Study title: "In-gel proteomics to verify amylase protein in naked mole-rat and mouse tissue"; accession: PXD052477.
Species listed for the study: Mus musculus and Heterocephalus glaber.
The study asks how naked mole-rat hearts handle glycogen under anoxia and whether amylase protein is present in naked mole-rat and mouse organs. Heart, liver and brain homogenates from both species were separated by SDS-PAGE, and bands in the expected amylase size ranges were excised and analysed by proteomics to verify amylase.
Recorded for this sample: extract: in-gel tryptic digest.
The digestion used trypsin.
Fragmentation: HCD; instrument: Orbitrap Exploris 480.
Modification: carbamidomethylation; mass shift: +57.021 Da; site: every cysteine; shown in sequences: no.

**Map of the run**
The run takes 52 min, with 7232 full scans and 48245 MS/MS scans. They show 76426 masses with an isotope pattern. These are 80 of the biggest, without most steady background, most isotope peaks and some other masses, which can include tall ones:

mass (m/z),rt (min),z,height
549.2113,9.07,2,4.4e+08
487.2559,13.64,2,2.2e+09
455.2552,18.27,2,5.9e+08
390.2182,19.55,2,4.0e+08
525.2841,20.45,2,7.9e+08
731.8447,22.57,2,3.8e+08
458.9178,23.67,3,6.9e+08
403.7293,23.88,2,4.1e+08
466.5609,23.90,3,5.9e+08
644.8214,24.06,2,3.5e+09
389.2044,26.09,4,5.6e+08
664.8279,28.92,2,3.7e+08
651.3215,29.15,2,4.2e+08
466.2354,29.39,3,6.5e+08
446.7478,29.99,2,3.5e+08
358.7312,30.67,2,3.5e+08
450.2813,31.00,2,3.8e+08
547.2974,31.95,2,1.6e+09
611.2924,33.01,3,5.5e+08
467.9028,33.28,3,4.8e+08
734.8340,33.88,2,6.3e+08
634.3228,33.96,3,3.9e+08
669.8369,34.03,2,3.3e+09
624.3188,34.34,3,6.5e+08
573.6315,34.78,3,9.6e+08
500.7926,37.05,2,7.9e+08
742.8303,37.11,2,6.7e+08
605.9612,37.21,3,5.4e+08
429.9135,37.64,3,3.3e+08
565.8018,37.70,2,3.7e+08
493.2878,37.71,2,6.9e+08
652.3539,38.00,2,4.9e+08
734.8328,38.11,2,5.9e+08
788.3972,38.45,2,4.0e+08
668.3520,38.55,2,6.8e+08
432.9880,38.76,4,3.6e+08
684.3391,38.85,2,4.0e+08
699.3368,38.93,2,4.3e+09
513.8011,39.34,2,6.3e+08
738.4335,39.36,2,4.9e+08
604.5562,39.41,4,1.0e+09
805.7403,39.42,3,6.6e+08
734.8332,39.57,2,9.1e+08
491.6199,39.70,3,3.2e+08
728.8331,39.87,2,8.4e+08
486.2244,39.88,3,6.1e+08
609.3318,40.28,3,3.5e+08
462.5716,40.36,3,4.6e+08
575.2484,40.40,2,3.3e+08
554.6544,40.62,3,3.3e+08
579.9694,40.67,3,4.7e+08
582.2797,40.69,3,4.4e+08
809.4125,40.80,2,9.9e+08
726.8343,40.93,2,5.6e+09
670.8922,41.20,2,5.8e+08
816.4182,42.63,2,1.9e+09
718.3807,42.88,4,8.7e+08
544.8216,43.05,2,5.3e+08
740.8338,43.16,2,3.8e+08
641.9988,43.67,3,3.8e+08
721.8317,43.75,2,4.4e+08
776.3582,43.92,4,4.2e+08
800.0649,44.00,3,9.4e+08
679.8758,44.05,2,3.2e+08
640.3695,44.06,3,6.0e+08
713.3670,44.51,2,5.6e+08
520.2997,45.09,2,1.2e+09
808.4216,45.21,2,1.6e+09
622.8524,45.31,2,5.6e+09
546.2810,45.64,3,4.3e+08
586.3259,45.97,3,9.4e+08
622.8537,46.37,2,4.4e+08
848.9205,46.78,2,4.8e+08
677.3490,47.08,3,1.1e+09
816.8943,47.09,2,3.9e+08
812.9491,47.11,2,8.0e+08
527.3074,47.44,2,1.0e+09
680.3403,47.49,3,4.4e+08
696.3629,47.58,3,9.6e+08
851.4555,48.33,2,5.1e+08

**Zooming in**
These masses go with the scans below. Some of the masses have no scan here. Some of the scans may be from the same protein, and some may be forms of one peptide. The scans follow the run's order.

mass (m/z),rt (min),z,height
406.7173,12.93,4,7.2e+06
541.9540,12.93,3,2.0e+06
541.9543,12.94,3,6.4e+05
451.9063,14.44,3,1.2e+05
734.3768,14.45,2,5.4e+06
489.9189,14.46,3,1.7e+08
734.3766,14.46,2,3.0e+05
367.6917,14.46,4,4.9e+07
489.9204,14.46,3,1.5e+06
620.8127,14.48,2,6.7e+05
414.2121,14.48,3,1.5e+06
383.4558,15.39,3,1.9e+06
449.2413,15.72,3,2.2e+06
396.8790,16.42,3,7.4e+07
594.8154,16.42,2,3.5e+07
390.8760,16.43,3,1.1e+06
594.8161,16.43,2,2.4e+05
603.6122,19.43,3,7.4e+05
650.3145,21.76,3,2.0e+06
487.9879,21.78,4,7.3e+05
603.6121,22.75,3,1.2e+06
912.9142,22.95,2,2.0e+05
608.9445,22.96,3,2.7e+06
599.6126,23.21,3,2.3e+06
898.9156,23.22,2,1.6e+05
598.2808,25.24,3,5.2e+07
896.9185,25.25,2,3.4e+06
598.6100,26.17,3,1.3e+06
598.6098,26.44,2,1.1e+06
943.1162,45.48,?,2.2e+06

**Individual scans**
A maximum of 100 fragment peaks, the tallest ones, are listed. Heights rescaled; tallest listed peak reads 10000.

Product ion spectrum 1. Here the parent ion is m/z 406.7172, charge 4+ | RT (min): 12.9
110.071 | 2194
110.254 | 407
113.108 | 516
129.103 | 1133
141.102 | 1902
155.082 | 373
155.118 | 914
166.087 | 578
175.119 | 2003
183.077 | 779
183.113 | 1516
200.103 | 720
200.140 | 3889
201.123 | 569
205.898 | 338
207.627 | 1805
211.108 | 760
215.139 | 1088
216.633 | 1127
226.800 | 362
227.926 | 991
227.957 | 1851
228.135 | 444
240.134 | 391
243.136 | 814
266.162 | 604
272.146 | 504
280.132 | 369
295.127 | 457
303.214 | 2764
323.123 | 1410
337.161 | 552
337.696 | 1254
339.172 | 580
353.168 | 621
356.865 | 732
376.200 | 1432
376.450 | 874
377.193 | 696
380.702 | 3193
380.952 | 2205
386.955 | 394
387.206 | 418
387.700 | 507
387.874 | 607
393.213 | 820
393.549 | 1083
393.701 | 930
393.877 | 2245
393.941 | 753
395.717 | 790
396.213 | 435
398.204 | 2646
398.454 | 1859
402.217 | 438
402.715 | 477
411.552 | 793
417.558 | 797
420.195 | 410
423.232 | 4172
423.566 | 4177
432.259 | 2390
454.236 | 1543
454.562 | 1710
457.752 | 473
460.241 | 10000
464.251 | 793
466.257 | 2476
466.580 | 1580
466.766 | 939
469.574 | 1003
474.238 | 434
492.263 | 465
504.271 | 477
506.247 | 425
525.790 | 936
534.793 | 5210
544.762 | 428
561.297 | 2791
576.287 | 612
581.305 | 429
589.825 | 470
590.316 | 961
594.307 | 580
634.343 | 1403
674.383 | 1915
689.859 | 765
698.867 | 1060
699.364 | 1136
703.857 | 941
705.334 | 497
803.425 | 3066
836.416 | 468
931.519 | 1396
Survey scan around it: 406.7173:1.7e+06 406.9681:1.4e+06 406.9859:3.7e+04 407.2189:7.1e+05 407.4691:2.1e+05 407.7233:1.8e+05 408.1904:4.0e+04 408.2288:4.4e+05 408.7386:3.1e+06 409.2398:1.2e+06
Possible peptides: {"NLEAQHKELEEKR": "99%"}
From: Septin-7 (Septin7, O55131, Mus musculus)
Peak labels: 110.071 is imm. H; 175.119 is y1; 200.103 is int(AQ); 200.140 is a2; 207.627 is y3-H2O++; 211.108 is b2-NH3; 215.139 is int(LE-CO); 216.633 is y3++; 228.135 is b2; 243.136 is int(LE); 266.162 is int(HK); 272.146 is y4-H2O++; 303.214 is y2; 337.161 is int(AQH); 337.696 is y5++; 356.865 is y8+++; 393.213 is y6-H2O++; 393.701 is y6-NH3++; 398.204 is b10+++; 402.217 is y6++; 423.232 is y10+++; 423.566 is y10+++ isotope; 432.259 is y3; 457.752 is y7-NH3++; 525.790 is y8-H2O++; 534.793 is y8++; 561.297 is y4; 589.825 is y9-H2O++; 590.316 is y9-NH3++; 634.343 is y10++; 674.383 is y5; 689.859 is y11-H2O++; 698.867 is y11++; 699.364 is y11++ isotope; 803.425 is y6; 931.519 is y7

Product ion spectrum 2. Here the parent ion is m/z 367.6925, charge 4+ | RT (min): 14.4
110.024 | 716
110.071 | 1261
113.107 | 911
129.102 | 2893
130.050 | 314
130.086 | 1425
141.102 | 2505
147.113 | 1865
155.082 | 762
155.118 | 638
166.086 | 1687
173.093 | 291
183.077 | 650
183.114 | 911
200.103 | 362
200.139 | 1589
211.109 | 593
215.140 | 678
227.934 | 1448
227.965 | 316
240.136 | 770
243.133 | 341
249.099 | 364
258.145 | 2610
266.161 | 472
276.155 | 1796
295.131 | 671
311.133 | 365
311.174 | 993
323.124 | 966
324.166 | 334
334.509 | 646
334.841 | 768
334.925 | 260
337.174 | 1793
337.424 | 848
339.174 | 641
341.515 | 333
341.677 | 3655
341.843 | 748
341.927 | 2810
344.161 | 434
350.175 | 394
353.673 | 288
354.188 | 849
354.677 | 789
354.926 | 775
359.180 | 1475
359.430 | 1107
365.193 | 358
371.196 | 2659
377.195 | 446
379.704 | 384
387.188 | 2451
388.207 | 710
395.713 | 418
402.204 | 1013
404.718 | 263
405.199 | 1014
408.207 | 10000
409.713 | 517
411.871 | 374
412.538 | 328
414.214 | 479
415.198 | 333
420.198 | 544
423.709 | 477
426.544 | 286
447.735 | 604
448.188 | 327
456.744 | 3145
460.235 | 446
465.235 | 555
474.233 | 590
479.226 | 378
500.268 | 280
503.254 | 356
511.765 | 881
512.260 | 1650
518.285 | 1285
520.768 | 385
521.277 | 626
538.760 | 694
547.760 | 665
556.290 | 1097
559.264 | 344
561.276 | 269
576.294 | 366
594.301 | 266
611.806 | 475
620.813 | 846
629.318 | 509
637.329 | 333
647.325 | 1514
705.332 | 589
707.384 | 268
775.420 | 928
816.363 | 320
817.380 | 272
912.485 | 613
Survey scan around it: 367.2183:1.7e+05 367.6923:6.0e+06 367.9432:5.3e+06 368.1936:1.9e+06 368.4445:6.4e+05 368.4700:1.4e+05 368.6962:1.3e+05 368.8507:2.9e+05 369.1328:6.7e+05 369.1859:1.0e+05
Compared with scan 1, this peptide measures about 156.10 Da lighter. Shifted by that mass: scan 1's y2 to 147.113 (y1 here), y3 to 276.155 (y2 here), y4 to 405.199 (y3 here), y5 to 518.285 (y4 here), y6 to 647.325 (y5 here).
Possible peptides: {"NLEAQHKELEEK": "99%"}
From: Septin-7 (Septin7, O55131, Mus musculus)
Peak labels: 110.071 is imm. H; 129.102 is y1-H2O; 130.086 is y1-NH3; 147.113 is y1; 200.139 is a2; 211.109 is b2-NH3; 258.145 is y2-H2O; 276.155 is y2; 324.166 is y5++; 371.196 is y9+++; 379.704 is y6-NH3++; 387.188 is y3-H2O; 405.199 is y3; 414.214 is y10+++; 447.735 is y7-H2O++; 456.744 is y7++; 500.268 is y4-H2O; 511.765 is y8-H2O++; 512.260 is y8-NH3++; 518.285 is y4; 520.768 is y8++; 556.290 is y9++; 611.806 is y10-H2O++; 620.813 is y10++; 629.318 is y5-H2O; 647.325 is y5; 775.420 is y6; 912.485 is y7

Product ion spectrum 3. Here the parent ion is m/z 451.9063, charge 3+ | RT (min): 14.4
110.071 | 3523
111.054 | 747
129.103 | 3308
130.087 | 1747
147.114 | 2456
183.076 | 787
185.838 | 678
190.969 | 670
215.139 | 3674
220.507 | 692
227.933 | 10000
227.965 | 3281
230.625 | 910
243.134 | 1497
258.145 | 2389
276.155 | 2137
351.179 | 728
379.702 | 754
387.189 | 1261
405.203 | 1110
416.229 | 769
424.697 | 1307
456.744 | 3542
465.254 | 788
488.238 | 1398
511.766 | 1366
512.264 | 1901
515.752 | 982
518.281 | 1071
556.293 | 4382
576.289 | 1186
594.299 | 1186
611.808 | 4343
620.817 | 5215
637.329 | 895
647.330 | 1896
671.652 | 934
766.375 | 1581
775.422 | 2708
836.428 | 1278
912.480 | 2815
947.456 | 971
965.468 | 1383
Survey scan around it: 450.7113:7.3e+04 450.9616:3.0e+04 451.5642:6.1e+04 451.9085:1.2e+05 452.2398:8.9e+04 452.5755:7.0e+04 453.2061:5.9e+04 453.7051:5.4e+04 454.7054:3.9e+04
Against scan 2, this peptide measures about 114.04 Da lighter. Shared peaks include scan 2's y3, y4, y5, y6, y7, y7++, y9++ and y10++.
Possible peptides: {"LEAQHKELEEK": "99%"}
From: Septin-7 (Septin7, O55131, Mus musculus)
Peak labels: 110.071 is imm. H; 129.103 is y1-H2O; 130.087 is y1-NH3; 147.114 is y1; 215.139 is a2; 243.134 is b2; 258.145 is y2-H2O; 276.155 is y2; 379.702 is y6-NH3++; 387.189 is y3-H2O; 405.203 is y3; 456.744 is y7++; 511.766 is y8-H2O++; 512.264 is y8-NH3++; 518.281 is y4; 556.293 is y9++; 611.808 is y10-H2O++; 620.817 is y10++; 647.330 is y5; 775.422 is y6; 836.428 is b7; 912.480 is y7

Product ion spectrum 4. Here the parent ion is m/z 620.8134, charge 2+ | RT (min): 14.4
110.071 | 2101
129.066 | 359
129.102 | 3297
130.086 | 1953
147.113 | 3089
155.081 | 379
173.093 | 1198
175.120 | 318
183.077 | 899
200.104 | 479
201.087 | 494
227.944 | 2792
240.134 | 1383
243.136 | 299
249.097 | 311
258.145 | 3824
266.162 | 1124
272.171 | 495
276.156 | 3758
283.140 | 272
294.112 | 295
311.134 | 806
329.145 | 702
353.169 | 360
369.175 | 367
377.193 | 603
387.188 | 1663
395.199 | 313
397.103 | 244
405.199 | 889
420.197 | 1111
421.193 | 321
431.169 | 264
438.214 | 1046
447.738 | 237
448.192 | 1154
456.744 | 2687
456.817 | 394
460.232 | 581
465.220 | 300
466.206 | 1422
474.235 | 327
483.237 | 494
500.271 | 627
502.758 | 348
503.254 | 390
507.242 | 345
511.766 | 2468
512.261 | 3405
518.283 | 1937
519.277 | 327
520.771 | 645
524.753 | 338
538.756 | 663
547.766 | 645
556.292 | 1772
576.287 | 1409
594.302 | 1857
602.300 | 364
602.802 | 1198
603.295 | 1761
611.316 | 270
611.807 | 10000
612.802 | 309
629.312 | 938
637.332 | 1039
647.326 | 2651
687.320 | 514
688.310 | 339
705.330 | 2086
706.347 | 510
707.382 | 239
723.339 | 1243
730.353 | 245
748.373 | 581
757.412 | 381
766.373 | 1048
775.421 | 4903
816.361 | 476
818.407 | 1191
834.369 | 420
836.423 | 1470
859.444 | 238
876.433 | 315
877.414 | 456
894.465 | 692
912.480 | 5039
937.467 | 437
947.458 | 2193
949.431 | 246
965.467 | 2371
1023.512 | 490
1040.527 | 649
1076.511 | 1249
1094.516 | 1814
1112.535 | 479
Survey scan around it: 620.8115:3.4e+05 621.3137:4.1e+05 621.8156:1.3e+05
Relative to scan 3, this peptide measures about 113.08 Da lighter. Shared peaks include that scan's y2, y3, y4, y5, y6, y7, y7++ and y9++. Shifted by that mass: scan 3's b7 to 723.339 (b6 here).
Possible peptides: {"EAQHKELEEK": "99%"}
From: Septin-7 (Septin7, O55131, Mus musculus)
Peak labels: 110.071 is imm. H; 129.102 is y1-H2O; 130.086 is y1-NH3; 147.113 is y1; 173.093 is a2; 183.077 is b2-H2O; 200.104 is int(AQ); 201.087 is b2; 243.136 is int(EL); 258.145 is y2-H2O; 266.162 is int(HK); 276.156 is y2; 311.134 is b3-H2O; 329.145 is b3; 353.169 is b6-H2O++; 387.188 is y3-H2O; 405.199 is y3; 438.214 is a4; 447.738 is y7-H2O++; 448.192 is b4-H2O; 456.744 is y7++; 466.206 is b4; 474.235 is b8-H2O++; 483.237 is b8++; 500.271 is y4-H2O; 511.766 is y8-H2O++; 512.261 is y8-NH3++; 518.283 is y4; 520.771 is y8++; 538.756 is b9-H2O++; 547.766 is b9++; 556.292 is y9++; 576.287 is b5-H2O; 594.302 is b5; 611.807 is parent-H2O++; 629.312 is y5-H2O; 647.326 is y5; 705.330 is b6-H2O; 723.339 is b6; 757.412 is y6-H2O; 775.421 is y6; 818.407 is b7-H2O; 836.423 is b7; 894.465 is y7-H2O; 912.480 is y7; 947.458 is b8-H2O; 965.467 is b8; 1023.512 is y8-NH3; 1040.527 is y8; 1076.511 is b9-H2O; 1094.516 is b9

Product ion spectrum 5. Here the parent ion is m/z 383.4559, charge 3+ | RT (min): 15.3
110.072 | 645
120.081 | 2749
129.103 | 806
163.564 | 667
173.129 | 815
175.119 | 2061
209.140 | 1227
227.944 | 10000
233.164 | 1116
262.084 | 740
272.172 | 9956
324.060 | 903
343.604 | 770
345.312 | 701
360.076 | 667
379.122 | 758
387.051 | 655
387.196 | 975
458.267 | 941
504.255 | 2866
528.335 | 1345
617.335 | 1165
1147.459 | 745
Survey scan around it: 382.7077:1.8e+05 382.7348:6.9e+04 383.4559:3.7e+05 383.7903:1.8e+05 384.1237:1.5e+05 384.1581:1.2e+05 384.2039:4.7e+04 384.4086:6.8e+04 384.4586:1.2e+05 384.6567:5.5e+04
Possible peptides: not identified

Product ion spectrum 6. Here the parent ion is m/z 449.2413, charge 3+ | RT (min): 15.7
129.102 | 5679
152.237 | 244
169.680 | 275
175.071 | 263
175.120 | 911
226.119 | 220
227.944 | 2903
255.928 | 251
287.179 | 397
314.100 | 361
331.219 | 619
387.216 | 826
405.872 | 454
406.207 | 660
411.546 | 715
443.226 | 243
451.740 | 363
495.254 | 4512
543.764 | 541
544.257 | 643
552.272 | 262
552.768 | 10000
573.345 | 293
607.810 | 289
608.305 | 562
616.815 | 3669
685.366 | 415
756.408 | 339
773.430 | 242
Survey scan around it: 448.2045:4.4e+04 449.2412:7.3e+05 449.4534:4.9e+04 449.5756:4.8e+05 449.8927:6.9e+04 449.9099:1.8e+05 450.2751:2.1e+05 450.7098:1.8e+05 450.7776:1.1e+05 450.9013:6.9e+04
Possible peptides: {"LKDSEAELQ[Deamidated]RR": "98%"}
From: Septin-7 (Septin7, O55131, Mus musculus)
Peak labels: 175.120 is y1; 287.179 is y4++; 331.219 is y2; 387.216 is y6++; 411.546 is y10+++; 443.226 is y7-NH3++; 451.740 is y7++; 495.254 is y8++; 543.764 is y9-H2O++; 544.257 is y9-NH3++; 552.768 is y9++; 573.345 is y4; 607.810 is y10-H2O++; 608.305 is y10-NH3++; 616.815 is y10++; 685.366 is y5-NH3; 756.408 is y6-NH3; 773.430 is y6

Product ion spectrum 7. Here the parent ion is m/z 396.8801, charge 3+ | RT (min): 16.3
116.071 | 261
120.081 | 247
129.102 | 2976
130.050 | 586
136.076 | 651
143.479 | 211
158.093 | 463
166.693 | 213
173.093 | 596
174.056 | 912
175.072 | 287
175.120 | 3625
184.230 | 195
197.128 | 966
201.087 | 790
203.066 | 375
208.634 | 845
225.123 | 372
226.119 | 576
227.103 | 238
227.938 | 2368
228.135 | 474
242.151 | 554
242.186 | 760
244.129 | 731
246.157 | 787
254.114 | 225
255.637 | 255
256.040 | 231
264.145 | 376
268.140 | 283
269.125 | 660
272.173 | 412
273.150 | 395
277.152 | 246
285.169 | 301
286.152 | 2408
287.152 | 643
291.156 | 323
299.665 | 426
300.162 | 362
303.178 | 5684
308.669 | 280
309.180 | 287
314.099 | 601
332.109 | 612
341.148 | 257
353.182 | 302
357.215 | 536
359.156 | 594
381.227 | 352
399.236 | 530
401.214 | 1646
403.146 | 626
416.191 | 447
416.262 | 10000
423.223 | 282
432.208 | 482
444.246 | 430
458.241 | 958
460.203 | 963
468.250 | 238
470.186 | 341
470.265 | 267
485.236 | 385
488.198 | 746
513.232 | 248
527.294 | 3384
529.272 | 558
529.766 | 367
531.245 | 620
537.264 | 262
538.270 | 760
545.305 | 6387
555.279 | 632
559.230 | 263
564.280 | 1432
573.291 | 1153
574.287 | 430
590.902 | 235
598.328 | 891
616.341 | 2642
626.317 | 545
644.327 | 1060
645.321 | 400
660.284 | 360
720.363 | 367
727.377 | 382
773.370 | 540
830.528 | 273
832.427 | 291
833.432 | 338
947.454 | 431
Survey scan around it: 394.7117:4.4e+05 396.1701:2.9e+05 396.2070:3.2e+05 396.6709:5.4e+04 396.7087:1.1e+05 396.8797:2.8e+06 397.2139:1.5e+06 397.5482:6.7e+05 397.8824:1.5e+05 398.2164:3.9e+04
Compared with scan 6, the neutral mass is about 157.08 Da lighter. Recurring here: that scan's y1. Moved by the same mass, divided by the ion's charge: that scan's y4 to 416.262 (y3 here), y4++ to 208.634 (y3++ here), y6 to 616.341 (y5 here), y6++ to 308.669 (y5++ here), y10++ to 538.270 (y9++ here).
Possible peptides: {"LKDSEAELQR": "99%"}
From: Septin-7 (Septin7, O55131, Mus musculus)
Peak labels: 158.093 is y1-NH3; 173.093 is int(EA-CO); 175.072 is int(DS-CO); 175.120 is y1; 201.087 is int(EA); 203.066 is int(DS); 208.634 is y3++; 242.151 is int(LQ); 242.186 is b2; 244.129 is int(KD); 285.169 is y2-H2O; 286.152 is y2-NH3; 287.152 is b5++; 299.665 is y5-H2O++; 300.162 is y5-NH3++; 303.178 is y2; 308.669 is y5++; 314.099 is int(DSE-H2O); 332.109 is int(DSE); 357.215 is b3; 399.236 is y3-NH3; 403.146 is int(DSEA); 416.262 is y3; 444.246 is b4; 460.203 is int(KDSE); 527.294 is y4-H2O; 529.272 is y9-H2O++; 529.766 is y9-NH3++; 538.270 is y9++; 545.305 is y4; 555.279 is b5-H2O; 573.291 is b5; 598.328 is y5-H2O; 616.341 is y5; 626.317 is b6-H2O; 644.327 is b6; 727.377 is y6-H2O; 773.370 is b7; 832.427 is y7; 947.454 is y8

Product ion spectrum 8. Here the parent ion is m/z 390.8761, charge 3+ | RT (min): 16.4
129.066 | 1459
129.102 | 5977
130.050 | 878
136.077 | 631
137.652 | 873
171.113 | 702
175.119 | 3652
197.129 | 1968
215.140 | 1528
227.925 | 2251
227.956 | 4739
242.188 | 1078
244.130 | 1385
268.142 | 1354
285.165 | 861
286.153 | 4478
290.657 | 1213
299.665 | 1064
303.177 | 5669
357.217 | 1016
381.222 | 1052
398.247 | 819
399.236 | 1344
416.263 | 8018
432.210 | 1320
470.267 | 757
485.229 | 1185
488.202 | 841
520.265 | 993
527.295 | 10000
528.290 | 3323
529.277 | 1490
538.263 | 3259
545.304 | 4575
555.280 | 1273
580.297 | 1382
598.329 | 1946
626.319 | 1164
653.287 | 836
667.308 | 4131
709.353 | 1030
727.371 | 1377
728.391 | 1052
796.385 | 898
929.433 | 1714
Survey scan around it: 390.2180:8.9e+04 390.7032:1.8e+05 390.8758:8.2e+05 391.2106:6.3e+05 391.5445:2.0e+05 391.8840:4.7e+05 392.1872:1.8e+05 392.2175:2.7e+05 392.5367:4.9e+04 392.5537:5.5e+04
Possible peptides: {"LKDSE[Dehydrated]AELQR": "40%", "LKDSEAE[Dehydrated]LQR": "20%", "LKDS[Dehydrated]EAELQR": "15%", "something else": "25%"}
The peaks do not settle the modification site.
From: Septin-7 (Septin7, O55131, Mus musculus), if the peptide is right
Peak labels (first sequence): 175.119 is y1; 242.188 is b2; 244.130 is int(KD); 286.153 is y2-NH3; 299.665 is y5-H2O++; 303.177 is y2; 357.217 is b3; 399.236 is y3-NH3; 416.263 is y3; 520.265 is y9-H2O++; 527.295 is y4-H2O; 529.277 is y9++; 545.304 is y4; 555.280 is b5; 598.329 is y5-H2O; 626.319 is b6; 709.353 is y6-H2O; 727.371 is y6; 796.385 is y7-H2O; 929.433 is y8

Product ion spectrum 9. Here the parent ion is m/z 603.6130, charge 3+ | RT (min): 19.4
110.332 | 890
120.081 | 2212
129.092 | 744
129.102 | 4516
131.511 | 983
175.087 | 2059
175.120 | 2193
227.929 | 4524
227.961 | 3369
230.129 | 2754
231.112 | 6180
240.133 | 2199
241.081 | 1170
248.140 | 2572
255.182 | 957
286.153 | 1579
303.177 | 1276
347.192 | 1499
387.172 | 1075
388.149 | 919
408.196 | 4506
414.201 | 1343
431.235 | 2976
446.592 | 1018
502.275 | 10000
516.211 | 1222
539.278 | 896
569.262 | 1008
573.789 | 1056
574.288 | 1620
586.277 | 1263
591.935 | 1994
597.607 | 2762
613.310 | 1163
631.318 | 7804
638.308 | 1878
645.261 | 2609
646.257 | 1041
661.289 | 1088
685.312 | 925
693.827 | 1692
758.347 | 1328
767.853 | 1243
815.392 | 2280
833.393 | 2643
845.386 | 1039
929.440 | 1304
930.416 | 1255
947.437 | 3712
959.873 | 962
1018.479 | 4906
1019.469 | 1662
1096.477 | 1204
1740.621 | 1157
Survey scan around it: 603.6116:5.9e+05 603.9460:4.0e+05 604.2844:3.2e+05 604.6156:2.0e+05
Possible peptides: {"QFEEEKANW[Oxidation]EAQQR": "90%"}
From: Septin-7 (Septin7, O55131, Mus musculus)
Peak labels: 120.081 is imm. F; 175.120 is y1; 248.140 is a2; 286.153 is y2-NH3; 303.177 is y2; 387.172 is b3-H2O; 388.149 is b3-NH3; 408.196 is y6-H2O++; 431.235 is y3; 502.275 is y4; 516.211 is b4-H2O; 573.789 is y9++; 597.607 is parent-H2O+++; 613.310 is y5-H2O; 631.318 is y5; 638.308 is y10++; 693.827 is y11-H2O++; 758.347 is y12-H2O++; 833.393 is y6; 930.416 is y7-NH3; 947.437 is y7; 1018.479 is y8

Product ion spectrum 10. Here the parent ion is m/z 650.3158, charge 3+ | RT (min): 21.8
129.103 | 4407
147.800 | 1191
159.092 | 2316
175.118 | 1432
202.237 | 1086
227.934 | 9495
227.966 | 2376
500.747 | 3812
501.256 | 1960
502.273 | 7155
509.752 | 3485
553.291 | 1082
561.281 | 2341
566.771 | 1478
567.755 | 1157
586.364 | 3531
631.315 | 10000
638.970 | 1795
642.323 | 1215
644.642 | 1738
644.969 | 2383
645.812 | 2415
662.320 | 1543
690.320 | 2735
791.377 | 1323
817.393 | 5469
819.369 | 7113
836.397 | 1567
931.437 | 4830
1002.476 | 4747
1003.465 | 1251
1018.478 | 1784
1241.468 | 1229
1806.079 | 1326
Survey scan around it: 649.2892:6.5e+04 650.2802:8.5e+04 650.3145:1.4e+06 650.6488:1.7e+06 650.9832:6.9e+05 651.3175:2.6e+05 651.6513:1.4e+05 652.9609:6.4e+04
Against scan 9, the neutral mass is about 140.11 Da heavier. Recurring here: scan 9's y1, y4 and y5.
Possible peptides: {"RQFEEEKANWEAQQR": "99%"}
From: Septin-7 (Septin7, O55131, Mus musculus)
Peak labels: 159.092 is imm. W; 175.118 is y1; 500.747 is b8-H2O++; 502.273 is y4; 509.752 is b8++; 561.281 is b4; 566.771 is b9++; 631.315 is y5; 644.642 is parent-NH3+++; 662.320 is a5; 690.320 is b5; 817.393 is y6; 819.369 is b6; 931.437 is y7; 1002.476 is y8

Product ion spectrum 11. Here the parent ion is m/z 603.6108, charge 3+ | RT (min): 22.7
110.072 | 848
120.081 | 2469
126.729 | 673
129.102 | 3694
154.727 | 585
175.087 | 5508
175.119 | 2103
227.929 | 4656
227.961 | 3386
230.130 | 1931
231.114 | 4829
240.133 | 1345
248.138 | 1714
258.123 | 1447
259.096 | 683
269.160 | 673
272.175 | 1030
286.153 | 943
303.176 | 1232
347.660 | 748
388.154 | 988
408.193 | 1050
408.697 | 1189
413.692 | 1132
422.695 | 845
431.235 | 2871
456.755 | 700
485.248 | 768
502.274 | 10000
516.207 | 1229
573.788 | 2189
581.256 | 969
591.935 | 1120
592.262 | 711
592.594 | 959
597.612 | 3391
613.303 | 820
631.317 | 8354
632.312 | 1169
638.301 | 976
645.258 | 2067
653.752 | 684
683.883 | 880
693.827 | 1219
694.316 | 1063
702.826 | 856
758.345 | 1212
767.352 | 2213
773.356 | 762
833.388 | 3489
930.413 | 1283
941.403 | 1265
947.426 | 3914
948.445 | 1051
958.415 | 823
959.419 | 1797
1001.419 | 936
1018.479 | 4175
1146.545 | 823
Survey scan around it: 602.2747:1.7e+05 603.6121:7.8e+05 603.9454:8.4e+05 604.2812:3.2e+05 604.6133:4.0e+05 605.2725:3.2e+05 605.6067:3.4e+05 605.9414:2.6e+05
The same precursor as scan 9, but 3 min later. The peaks in common include that scan's y3, y4, y5, y6, y7, y8, y9++ and y10++.
Possible peptides: {"QFEEEKANW[Oxidation]EAQQR": "90%"}
From: Septin-7 (Septin7, O55131, Mus musculus)
Peak labels: 120.081 is imm. F; 175.119 is y1; 248.138 is a2; 258.123 is b2-H2O; 286.153 is y2-NH3; 303.176 is y2; 388.154 is b3-NH3; 408.193 is y6-H2O++; 422.695 is b7-H2O++; 431.235 is y3; 485.248 is y4-NH3; 502.274 is y4; 516.207 is b4-H2O; 573.788 is y9++; 581.256 is b9-NH3++; 597.612 is parent-H2O+++; 613.303 is y5-H2O; 631.317 is y5; 638.301 is y10++; 645.258 is b5-H2O; 693.827 is y11-H2O++; 694.316 is y11-NH3++; 702.826 is y11++; 758.345 is y12-H2O++; 767.352 is y12++; 773.356 is b6-H2O; 833.388 is y6; 930.413 is y7-NH3; 947.426 is y7; 958.415 is b8-H2O; 959.419 is b8-NH3; 1018.479 is y8; 1146.545 is y9

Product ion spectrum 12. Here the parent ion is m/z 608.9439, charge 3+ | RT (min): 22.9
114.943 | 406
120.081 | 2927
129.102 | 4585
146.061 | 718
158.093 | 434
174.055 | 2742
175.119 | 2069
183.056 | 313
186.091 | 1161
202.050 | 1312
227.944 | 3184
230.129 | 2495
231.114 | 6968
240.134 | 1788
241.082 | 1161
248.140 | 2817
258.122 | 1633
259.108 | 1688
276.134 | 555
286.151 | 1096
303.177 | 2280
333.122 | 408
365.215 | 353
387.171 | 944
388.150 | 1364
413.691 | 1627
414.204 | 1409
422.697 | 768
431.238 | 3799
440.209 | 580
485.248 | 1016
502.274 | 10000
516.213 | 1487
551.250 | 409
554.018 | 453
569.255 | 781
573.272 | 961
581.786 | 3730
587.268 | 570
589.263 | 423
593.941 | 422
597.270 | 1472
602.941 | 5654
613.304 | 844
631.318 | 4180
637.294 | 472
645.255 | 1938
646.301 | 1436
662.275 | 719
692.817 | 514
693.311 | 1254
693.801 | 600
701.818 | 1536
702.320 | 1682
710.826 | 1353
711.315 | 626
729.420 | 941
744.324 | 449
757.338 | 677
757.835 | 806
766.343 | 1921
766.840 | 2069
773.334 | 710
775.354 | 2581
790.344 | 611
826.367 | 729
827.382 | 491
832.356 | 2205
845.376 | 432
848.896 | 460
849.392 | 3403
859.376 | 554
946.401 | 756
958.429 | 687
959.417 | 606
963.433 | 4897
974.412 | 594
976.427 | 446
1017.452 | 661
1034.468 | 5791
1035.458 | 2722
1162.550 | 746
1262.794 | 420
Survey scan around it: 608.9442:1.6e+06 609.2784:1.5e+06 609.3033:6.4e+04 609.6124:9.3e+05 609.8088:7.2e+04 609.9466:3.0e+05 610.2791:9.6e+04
Compared with scan 9, the neutral mass is about 15.99 Da heavier. Shared peaks include that scan's y1, y2, y3, y4 and y5. Shifted by that mass, divided by the ion's charge: that scan's y6 to 849.392, y7 to 963.433, y8 to 1034.468, y9++ to 581.786, y10++ to 646.301.
Possible peptides: {"QFEEEKANW[Dioxidation]EAQQR": "90%"}
From: Septin-7 (Septin7, O55131, Mus musculus)
Peak labels: 120.081 is imm. F; 158.093 is y1-NH3; 175.119 is y1; 248.140 is a2; 258.122 is b2-H2O; 259.108 is b2-NH3; 276.134 is b2; 286.151 is y2-NH3; 303.177 is y2; 333.122 is int(NW[Dioxidation]); 387.171 is b3-H2O; 388.150 is b3-NH3; 414.204 is y3-NH3; 422.697 is b7-H2O++; 431.238 is y3; 485.248 is y4-NH3; 502.274 is y4; 516.213 is b4-H2O; 573.272 is y9-NH3++; 581.786 is y9++; 602.941 is parent-H2O+++; 613.304 is y5-H2O; 631.318 is y5; 637.294 is y10-H2O++; 645.255 is b5-H2O; 646.301 is y10++; 662.275 is b10++; 701.818 is y11-H2O++; 702.320 is y11-NH3++; 710.826 is y11++; 766.343 is y12-H2O++; 766.840 is y12-NH3++; 773.334 is b6-H2O; 775.354 is y12++; 832.356 is y6-NH3; 845.376 is b7-NH3; 848.896 is y13++; 849.392 is y6; 946.401 is y7-NH3; 958.429 is b8-H2O; 959.417 is b8-NH3; 963.433 is y7; 976.427 is b8; 1017.452 is y8-NH3; 1034.468 is y8; 1162.550 is y9

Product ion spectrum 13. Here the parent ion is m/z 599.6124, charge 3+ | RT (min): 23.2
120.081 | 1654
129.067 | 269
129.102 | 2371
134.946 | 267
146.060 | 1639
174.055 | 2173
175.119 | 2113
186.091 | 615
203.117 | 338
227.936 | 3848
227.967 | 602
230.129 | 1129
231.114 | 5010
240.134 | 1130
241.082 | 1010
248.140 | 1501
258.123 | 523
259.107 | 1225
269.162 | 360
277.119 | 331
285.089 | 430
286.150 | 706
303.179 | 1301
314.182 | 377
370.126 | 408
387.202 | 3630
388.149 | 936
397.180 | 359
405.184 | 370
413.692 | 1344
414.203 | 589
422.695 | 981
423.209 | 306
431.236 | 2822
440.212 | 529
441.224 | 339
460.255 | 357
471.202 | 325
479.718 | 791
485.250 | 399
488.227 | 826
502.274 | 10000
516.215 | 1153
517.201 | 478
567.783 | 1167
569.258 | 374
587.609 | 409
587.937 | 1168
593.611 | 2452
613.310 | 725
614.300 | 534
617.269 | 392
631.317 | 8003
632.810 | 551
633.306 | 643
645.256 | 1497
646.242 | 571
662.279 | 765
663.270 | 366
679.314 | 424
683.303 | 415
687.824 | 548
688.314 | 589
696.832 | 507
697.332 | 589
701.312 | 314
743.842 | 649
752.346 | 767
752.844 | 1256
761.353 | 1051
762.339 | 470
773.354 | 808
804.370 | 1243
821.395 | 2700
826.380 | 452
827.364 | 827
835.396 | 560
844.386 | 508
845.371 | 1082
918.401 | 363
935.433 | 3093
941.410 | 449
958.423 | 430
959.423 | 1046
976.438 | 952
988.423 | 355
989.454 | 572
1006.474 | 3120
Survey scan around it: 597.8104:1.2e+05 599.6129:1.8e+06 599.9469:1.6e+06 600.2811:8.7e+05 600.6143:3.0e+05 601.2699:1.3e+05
Relative to scan 11, the neutral mass is about 12.00 Da lighter. Recurring here: that scan's y1, y2, y3, y4 and y5. Shifted by that mass, divided by the ion's charge: that scan's y6 to 821.395, y7 to 935.433, y8 to 1006.474, y9++ to 567.783, y11++ to 696.832.
Possible peptides: {"QFEEEKANW[Trp->Kynurenin]EAQQR": "90%"}
From: Septin-7 (Septin7, O55131, Mus musculus)
Peak labels: 120.081 is imm. F; 175.119 is y1; 248.140 is a2; 258.123 is b2-H2O; 259.107 is b2-NH3; 277.119 is int(FE); 286.150 is y2-NH3; 303.179 is y2; 314.182 is int(KAN); 388.149 is b3-NH3; 405.184 is b3; 422.695 is b7-H2O++; 431.236 is y3; 479.718 is b8-H2O++; 485.250 is y4-NH3; 502.274 is y4; 516.215 is b4-H2O; 517.201 is b4-NH3; 567.783 is y9++; 593.611 is parent-H2O+++; 613.310 is y5-H2O; 631.317 is y5; 645.256 is b5-H2O; 646.242 is b5-NH3; 663.270 is b5; 687.824 is y11-H2O++; 688.314 is y11-NH3++; 696.832 is y11++; 697.332 is y11++ isotope; 752.346 is y12-H2O++; 752.844 is y12-NH3++; 761.353 is y12++; 773.354 is b6-H2O; 804.370 is y6-NH3; 821.395 is y6; 826.380 is y13-NH3++; 844.386 is b7-H2O; 845.371 is b7-NH3; 918.401 is y7-NH3; 935.433 is y7; 958.423 is b8-H2O; 959.423 is b8-NH3; 976.438 is b8; 989.454 is y8-NH3; 1006.474 is y8

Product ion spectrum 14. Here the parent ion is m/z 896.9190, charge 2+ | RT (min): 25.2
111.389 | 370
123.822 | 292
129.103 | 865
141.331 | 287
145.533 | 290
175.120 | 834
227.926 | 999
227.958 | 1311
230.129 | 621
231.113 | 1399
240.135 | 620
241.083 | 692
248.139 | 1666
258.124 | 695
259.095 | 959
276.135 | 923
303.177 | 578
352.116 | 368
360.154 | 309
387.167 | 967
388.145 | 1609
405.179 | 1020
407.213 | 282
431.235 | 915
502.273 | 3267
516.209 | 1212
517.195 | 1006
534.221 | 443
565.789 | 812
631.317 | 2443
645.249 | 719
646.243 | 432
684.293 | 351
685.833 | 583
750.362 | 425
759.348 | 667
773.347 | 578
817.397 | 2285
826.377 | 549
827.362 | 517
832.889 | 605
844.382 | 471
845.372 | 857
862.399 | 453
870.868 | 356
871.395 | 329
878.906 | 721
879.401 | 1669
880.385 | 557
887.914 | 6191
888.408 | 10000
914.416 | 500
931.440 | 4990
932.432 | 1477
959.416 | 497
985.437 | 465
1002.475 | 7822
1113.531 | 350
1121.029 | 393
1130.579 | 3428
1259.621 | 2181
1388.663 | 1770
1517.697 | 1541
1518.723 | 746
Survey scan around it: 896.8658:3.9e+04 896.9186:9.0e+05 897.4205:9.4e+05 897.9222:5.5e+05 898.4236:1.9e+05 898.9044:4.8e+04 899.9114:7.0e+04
Against scan 13, the neutral mass is about 3.99 Da lighter. Recurring here: scan 13's b3, y1, y2, y3, y4 and y5. Shifted by that mass, divided by the ion's charge: scan 13's y6 to 817.397, y7 to 931.440, y8 to 1002.475, y9++ to 565.789, y12++ to 759.348.
Possible peptides: {"QFEEEKANWEAQQR": "99%"}
From: Septin-7 (Septin7, O55131, Mus musculus)
Peak labels: 175.120 is y1; 241.083 is int(EE-H2O); 248.139 is a2; 258.124 is b2-H2O; 259.095 is int(EE); 276.135 is b2; 303.177 is y2; 387.167 is b3-H2O; 388.145 is b3-NH3; 405.179 is b3; 431.235 is y3; 502.273 is y4; 516.209 is b4-H2O; 517.195 is b4-NH3; 534.221 is b4; 565.789 is y9++; 631.317 is y5; 645.249 is b5-H2O; 646.243 is b5-NH3; 685.833 is y11-H2O++; 759.348 is y12++; 773.347 is b6-H2O; 817.397 is y6; 832.889 is y13++; 844.382 is b7-H2O; 845.372 is b7-NH3; 862.399 is b7; 887.914 is parent-H2O++; 888.408 is parent-NH3++; 914.416 is y7-NH3; 931.440 is y7; 959.416 is b8-NH3; 985.437 is y8-NH3; 1002.475 is y8; 1113.531 is y9-NH3; 1130.579 is y9; 1259.621 is y10; 1388.663 is y11; 1517.697 is y12

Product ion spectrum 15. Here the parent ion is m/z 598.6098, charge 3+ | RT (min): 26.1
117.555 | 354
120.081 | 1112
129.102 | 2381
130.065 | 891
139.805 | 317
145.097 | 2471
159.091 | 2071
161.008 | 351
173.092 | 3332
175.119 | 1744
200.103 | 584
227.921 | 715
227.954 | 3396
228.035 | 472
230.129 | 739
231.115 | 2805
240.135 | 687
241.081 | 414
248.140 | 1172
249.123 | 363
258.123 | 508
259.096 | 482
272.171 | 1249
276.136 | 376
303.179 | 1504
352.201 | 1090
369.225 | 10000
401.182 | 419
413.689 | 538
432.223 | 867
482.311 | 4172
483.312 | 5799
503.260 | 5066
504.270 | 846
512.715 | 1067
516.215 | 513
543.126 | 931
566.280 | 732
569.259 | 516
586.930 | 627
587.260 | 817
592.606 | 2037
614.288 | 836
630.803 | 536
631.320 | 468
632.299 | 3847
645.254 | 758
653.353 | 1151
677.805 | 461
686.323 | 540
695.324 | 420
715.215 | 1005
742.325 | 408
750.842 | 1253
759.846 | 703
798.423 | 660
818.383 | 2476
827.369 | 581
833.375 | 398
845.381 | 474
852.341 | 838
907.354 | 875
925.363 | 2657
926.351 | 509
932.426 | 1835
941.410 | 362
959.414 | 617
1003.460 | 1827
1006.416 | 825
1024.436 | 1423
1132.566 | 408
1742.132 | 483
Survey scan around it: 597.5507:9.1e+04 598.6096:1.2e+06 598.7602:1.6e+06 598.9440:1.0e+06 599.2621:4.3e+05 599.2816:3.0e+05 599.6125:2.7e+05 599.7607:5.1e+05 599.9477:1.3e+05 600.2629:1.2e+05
Against scan 14, this peptide measures about 0.98 Da heavier. The peaks in common include scan 14's b2, y1 and y2. Moved by the same mass: scan 14's y3 to 432.223, y4 to 503.260, y5 to 632.299, y6 to 818.383, y7 to 932.426.
Possible peptides: {"QFEEEKANWEAQ[Deamidated]QR": "95%"}
From: Septin-7 (Septin7, O55131, Mus musculus)
Peak labels: 120.081 is imm. F; 159.091 is imm. W; 175.119 is y1; 248.140 is a2; 258.123 is b2-H2O; 276.136 is b2; 303.179 is y2; 401.182 is y6-NH3++; 432.223 is y3; 503.260 is y4; 516.215 is b4-H2O; 566.280 is y9++; 592.606 is parent-H2O+++; 614.288 is y5-H2O; 630.803 is y10++; 632.299 is y5; 645.254 is b5-H2O; 686.323 is y11-H2O++; 695.324 is y11++; 750.842 is y12-H2O++; 759.846 is y12++; 818.383 is y6; 833.375 is y13++; 845.381 is b7-NH3; 932.426 is y7; 959.414 is b8-NH3; 1003.460 is y8

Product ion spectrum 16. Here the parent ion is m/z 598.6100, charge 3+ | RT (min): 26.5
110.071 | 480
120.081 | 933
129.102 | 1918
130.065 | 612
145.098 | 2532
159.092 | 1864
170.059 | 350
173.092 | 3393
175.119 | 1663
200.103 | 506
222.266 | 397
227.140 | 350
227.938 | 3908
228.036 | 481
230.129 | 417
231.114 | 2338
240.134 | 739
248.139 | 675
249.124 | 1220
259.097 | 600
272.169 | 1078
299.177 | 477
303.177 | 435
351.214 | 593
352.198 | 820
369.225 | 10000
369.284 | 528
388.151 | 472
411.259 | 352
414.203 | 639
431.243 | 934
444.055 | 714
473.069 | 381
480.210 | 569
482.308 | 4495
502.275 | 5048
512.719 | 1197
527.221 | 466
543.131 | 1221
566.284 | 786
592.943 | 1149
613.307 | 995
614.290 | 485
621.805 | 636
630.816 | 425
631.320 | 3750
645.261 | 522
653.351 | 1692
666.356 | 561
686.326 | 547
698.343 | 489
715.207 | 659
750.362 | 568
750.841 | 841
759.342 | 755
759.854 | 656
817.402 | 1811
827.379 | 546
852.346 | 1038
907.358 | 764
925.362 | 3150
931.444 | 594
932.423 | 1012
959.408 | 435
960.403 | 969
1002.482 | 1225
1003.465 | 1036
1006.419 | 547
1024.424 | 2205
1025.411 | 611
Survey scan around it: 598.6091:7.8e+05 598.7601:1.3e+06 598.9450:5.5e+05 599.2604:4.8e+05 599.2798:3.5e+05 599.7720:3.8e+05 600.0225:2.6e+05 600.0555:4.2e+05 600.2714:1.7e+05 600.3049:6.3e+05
Same precursor as scan 15 and at about the same time. A modification may sit on another residue here, which would move the fragments between the two sites. Recurring here: scan 15's y1, y2, y7, y8, y9++, y10++ and y12++.
Possible peptides: {"QFEEEKAN[Deamidated]WEAQQR": "90%"}
From: Septin-7 (Septin7, O55131, Mus musculus)
Peak labels: 120.081 is imm. F; 159.092 is imm. W; 175.119 is y1; 248.139 is a2; 303.177 is y2; 388.151 is b3-NH3; 414.203 is y3-NH3; 431.243 is y3; 480.210 is b8-H2O++; 502.275 is y4; 566.284 is y9++; 592.943 is parent-NH3+++; 613.307 is y5-H2O; 614.290 is y5-NH3; 621.805 is y10-H2O++; 630.816 is y10++; 631.320 is y5; 645.261 is b5-H2O; 686.326 is y11-H2O++; 750.841 is y12-H2O++; 759.854 is y12++; 817.402 is y6; 932.423 is y7; 959.408 is b8-H2O; 960.403 is b8-NH3; 1003.465 is y8

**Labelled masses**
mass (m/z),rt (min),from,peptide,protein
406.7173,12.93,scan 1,NLEAQHKELEEKR,Septin7
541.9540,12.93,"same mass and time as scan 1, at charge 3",NLEAQHKELEEKR,Septin7
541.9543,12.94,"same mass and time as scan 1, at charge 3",NLEAQHKELEEKR,Septin7
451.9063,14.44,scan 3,LEAQHKELEEK,Septin7
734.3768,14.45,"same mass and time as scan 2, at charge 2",NLEAQHKELEEK,Septin7
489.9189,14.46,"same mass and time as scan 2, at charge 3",NLEAQHKELEEK,Septin7
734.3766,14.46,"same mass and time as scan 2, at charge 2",NLEAQHKELEEK,Septin7
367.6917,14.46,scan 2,NLEAQHKELEEK,Septin7
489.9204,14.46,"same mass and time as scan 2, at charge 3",NLEAQHKELEEK,Septin7
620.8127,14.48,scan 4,EAQHKELEEK,Septin7
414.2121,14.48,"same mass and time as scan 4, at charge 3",EAQHKELEEK,Septin7
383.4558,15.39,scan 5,unlabelled,-
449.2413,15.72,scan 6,LKDSEAELQ[Deamidated]RR,Septin7
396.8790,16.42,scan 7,LKDSEAELQR,Septin7
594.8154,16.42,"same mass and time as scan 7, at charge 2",LKDSEAELQR,Septin7
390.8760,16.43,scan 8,LKDSE[Dehydrated]AELQR (only a guess),"Septin7, if the peptide is right"
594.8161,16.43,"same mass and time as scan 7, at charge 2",LKDSEAELQR,Septin7
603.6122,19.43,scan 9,QFEEEKANW[Oxidation]EAQQR,Septin7
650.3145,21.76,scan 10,RQFEEEKANWEAQQR,Septin7
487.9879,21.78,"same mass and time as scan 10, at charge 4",RQFEEEKANWEAQQR,Septin7
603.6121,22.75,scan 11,QFEEEKANW[Oxidation]EAQQR,Septin7
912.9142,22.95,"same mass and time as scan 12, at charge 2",QFEEEKANW[Dioxidation]EAQQR,Septin7
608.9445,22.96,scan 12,QFEEEKANW[Dioxidation]EAQQR,Septin7
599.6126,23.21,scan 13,QFEEEKANW[Trp->Kynurenin]EAQQR,Septin7
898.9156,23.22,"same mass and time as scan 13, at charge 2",QFEEEKANW[Trp->Kynurenin]EAQQR,Septin7
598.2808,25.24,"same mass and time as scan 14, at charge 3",QFEEEKANWEAQQR,Septin7
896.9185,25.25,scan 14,QFEEEKANWEAQQR,Septin7
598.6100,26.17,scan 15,QFEEEKANWEAQ[Deamidated]QR,Septin7
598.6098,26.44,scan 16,QFEEEKAN[Deamidated]WEAQQR,Septin7
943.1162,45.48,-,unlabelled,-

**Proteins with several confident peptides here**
- Scans 1, 2, 3, 4, 6, 7, 9, 10, 11, 12, 13, 14, 15 and 16: 8 peptides of Septin-7 (Septin7, O55131, Mus musculus). These scans cover residues 371-381 and 388-415 of its 436 residues. Scan 8 may belong here too.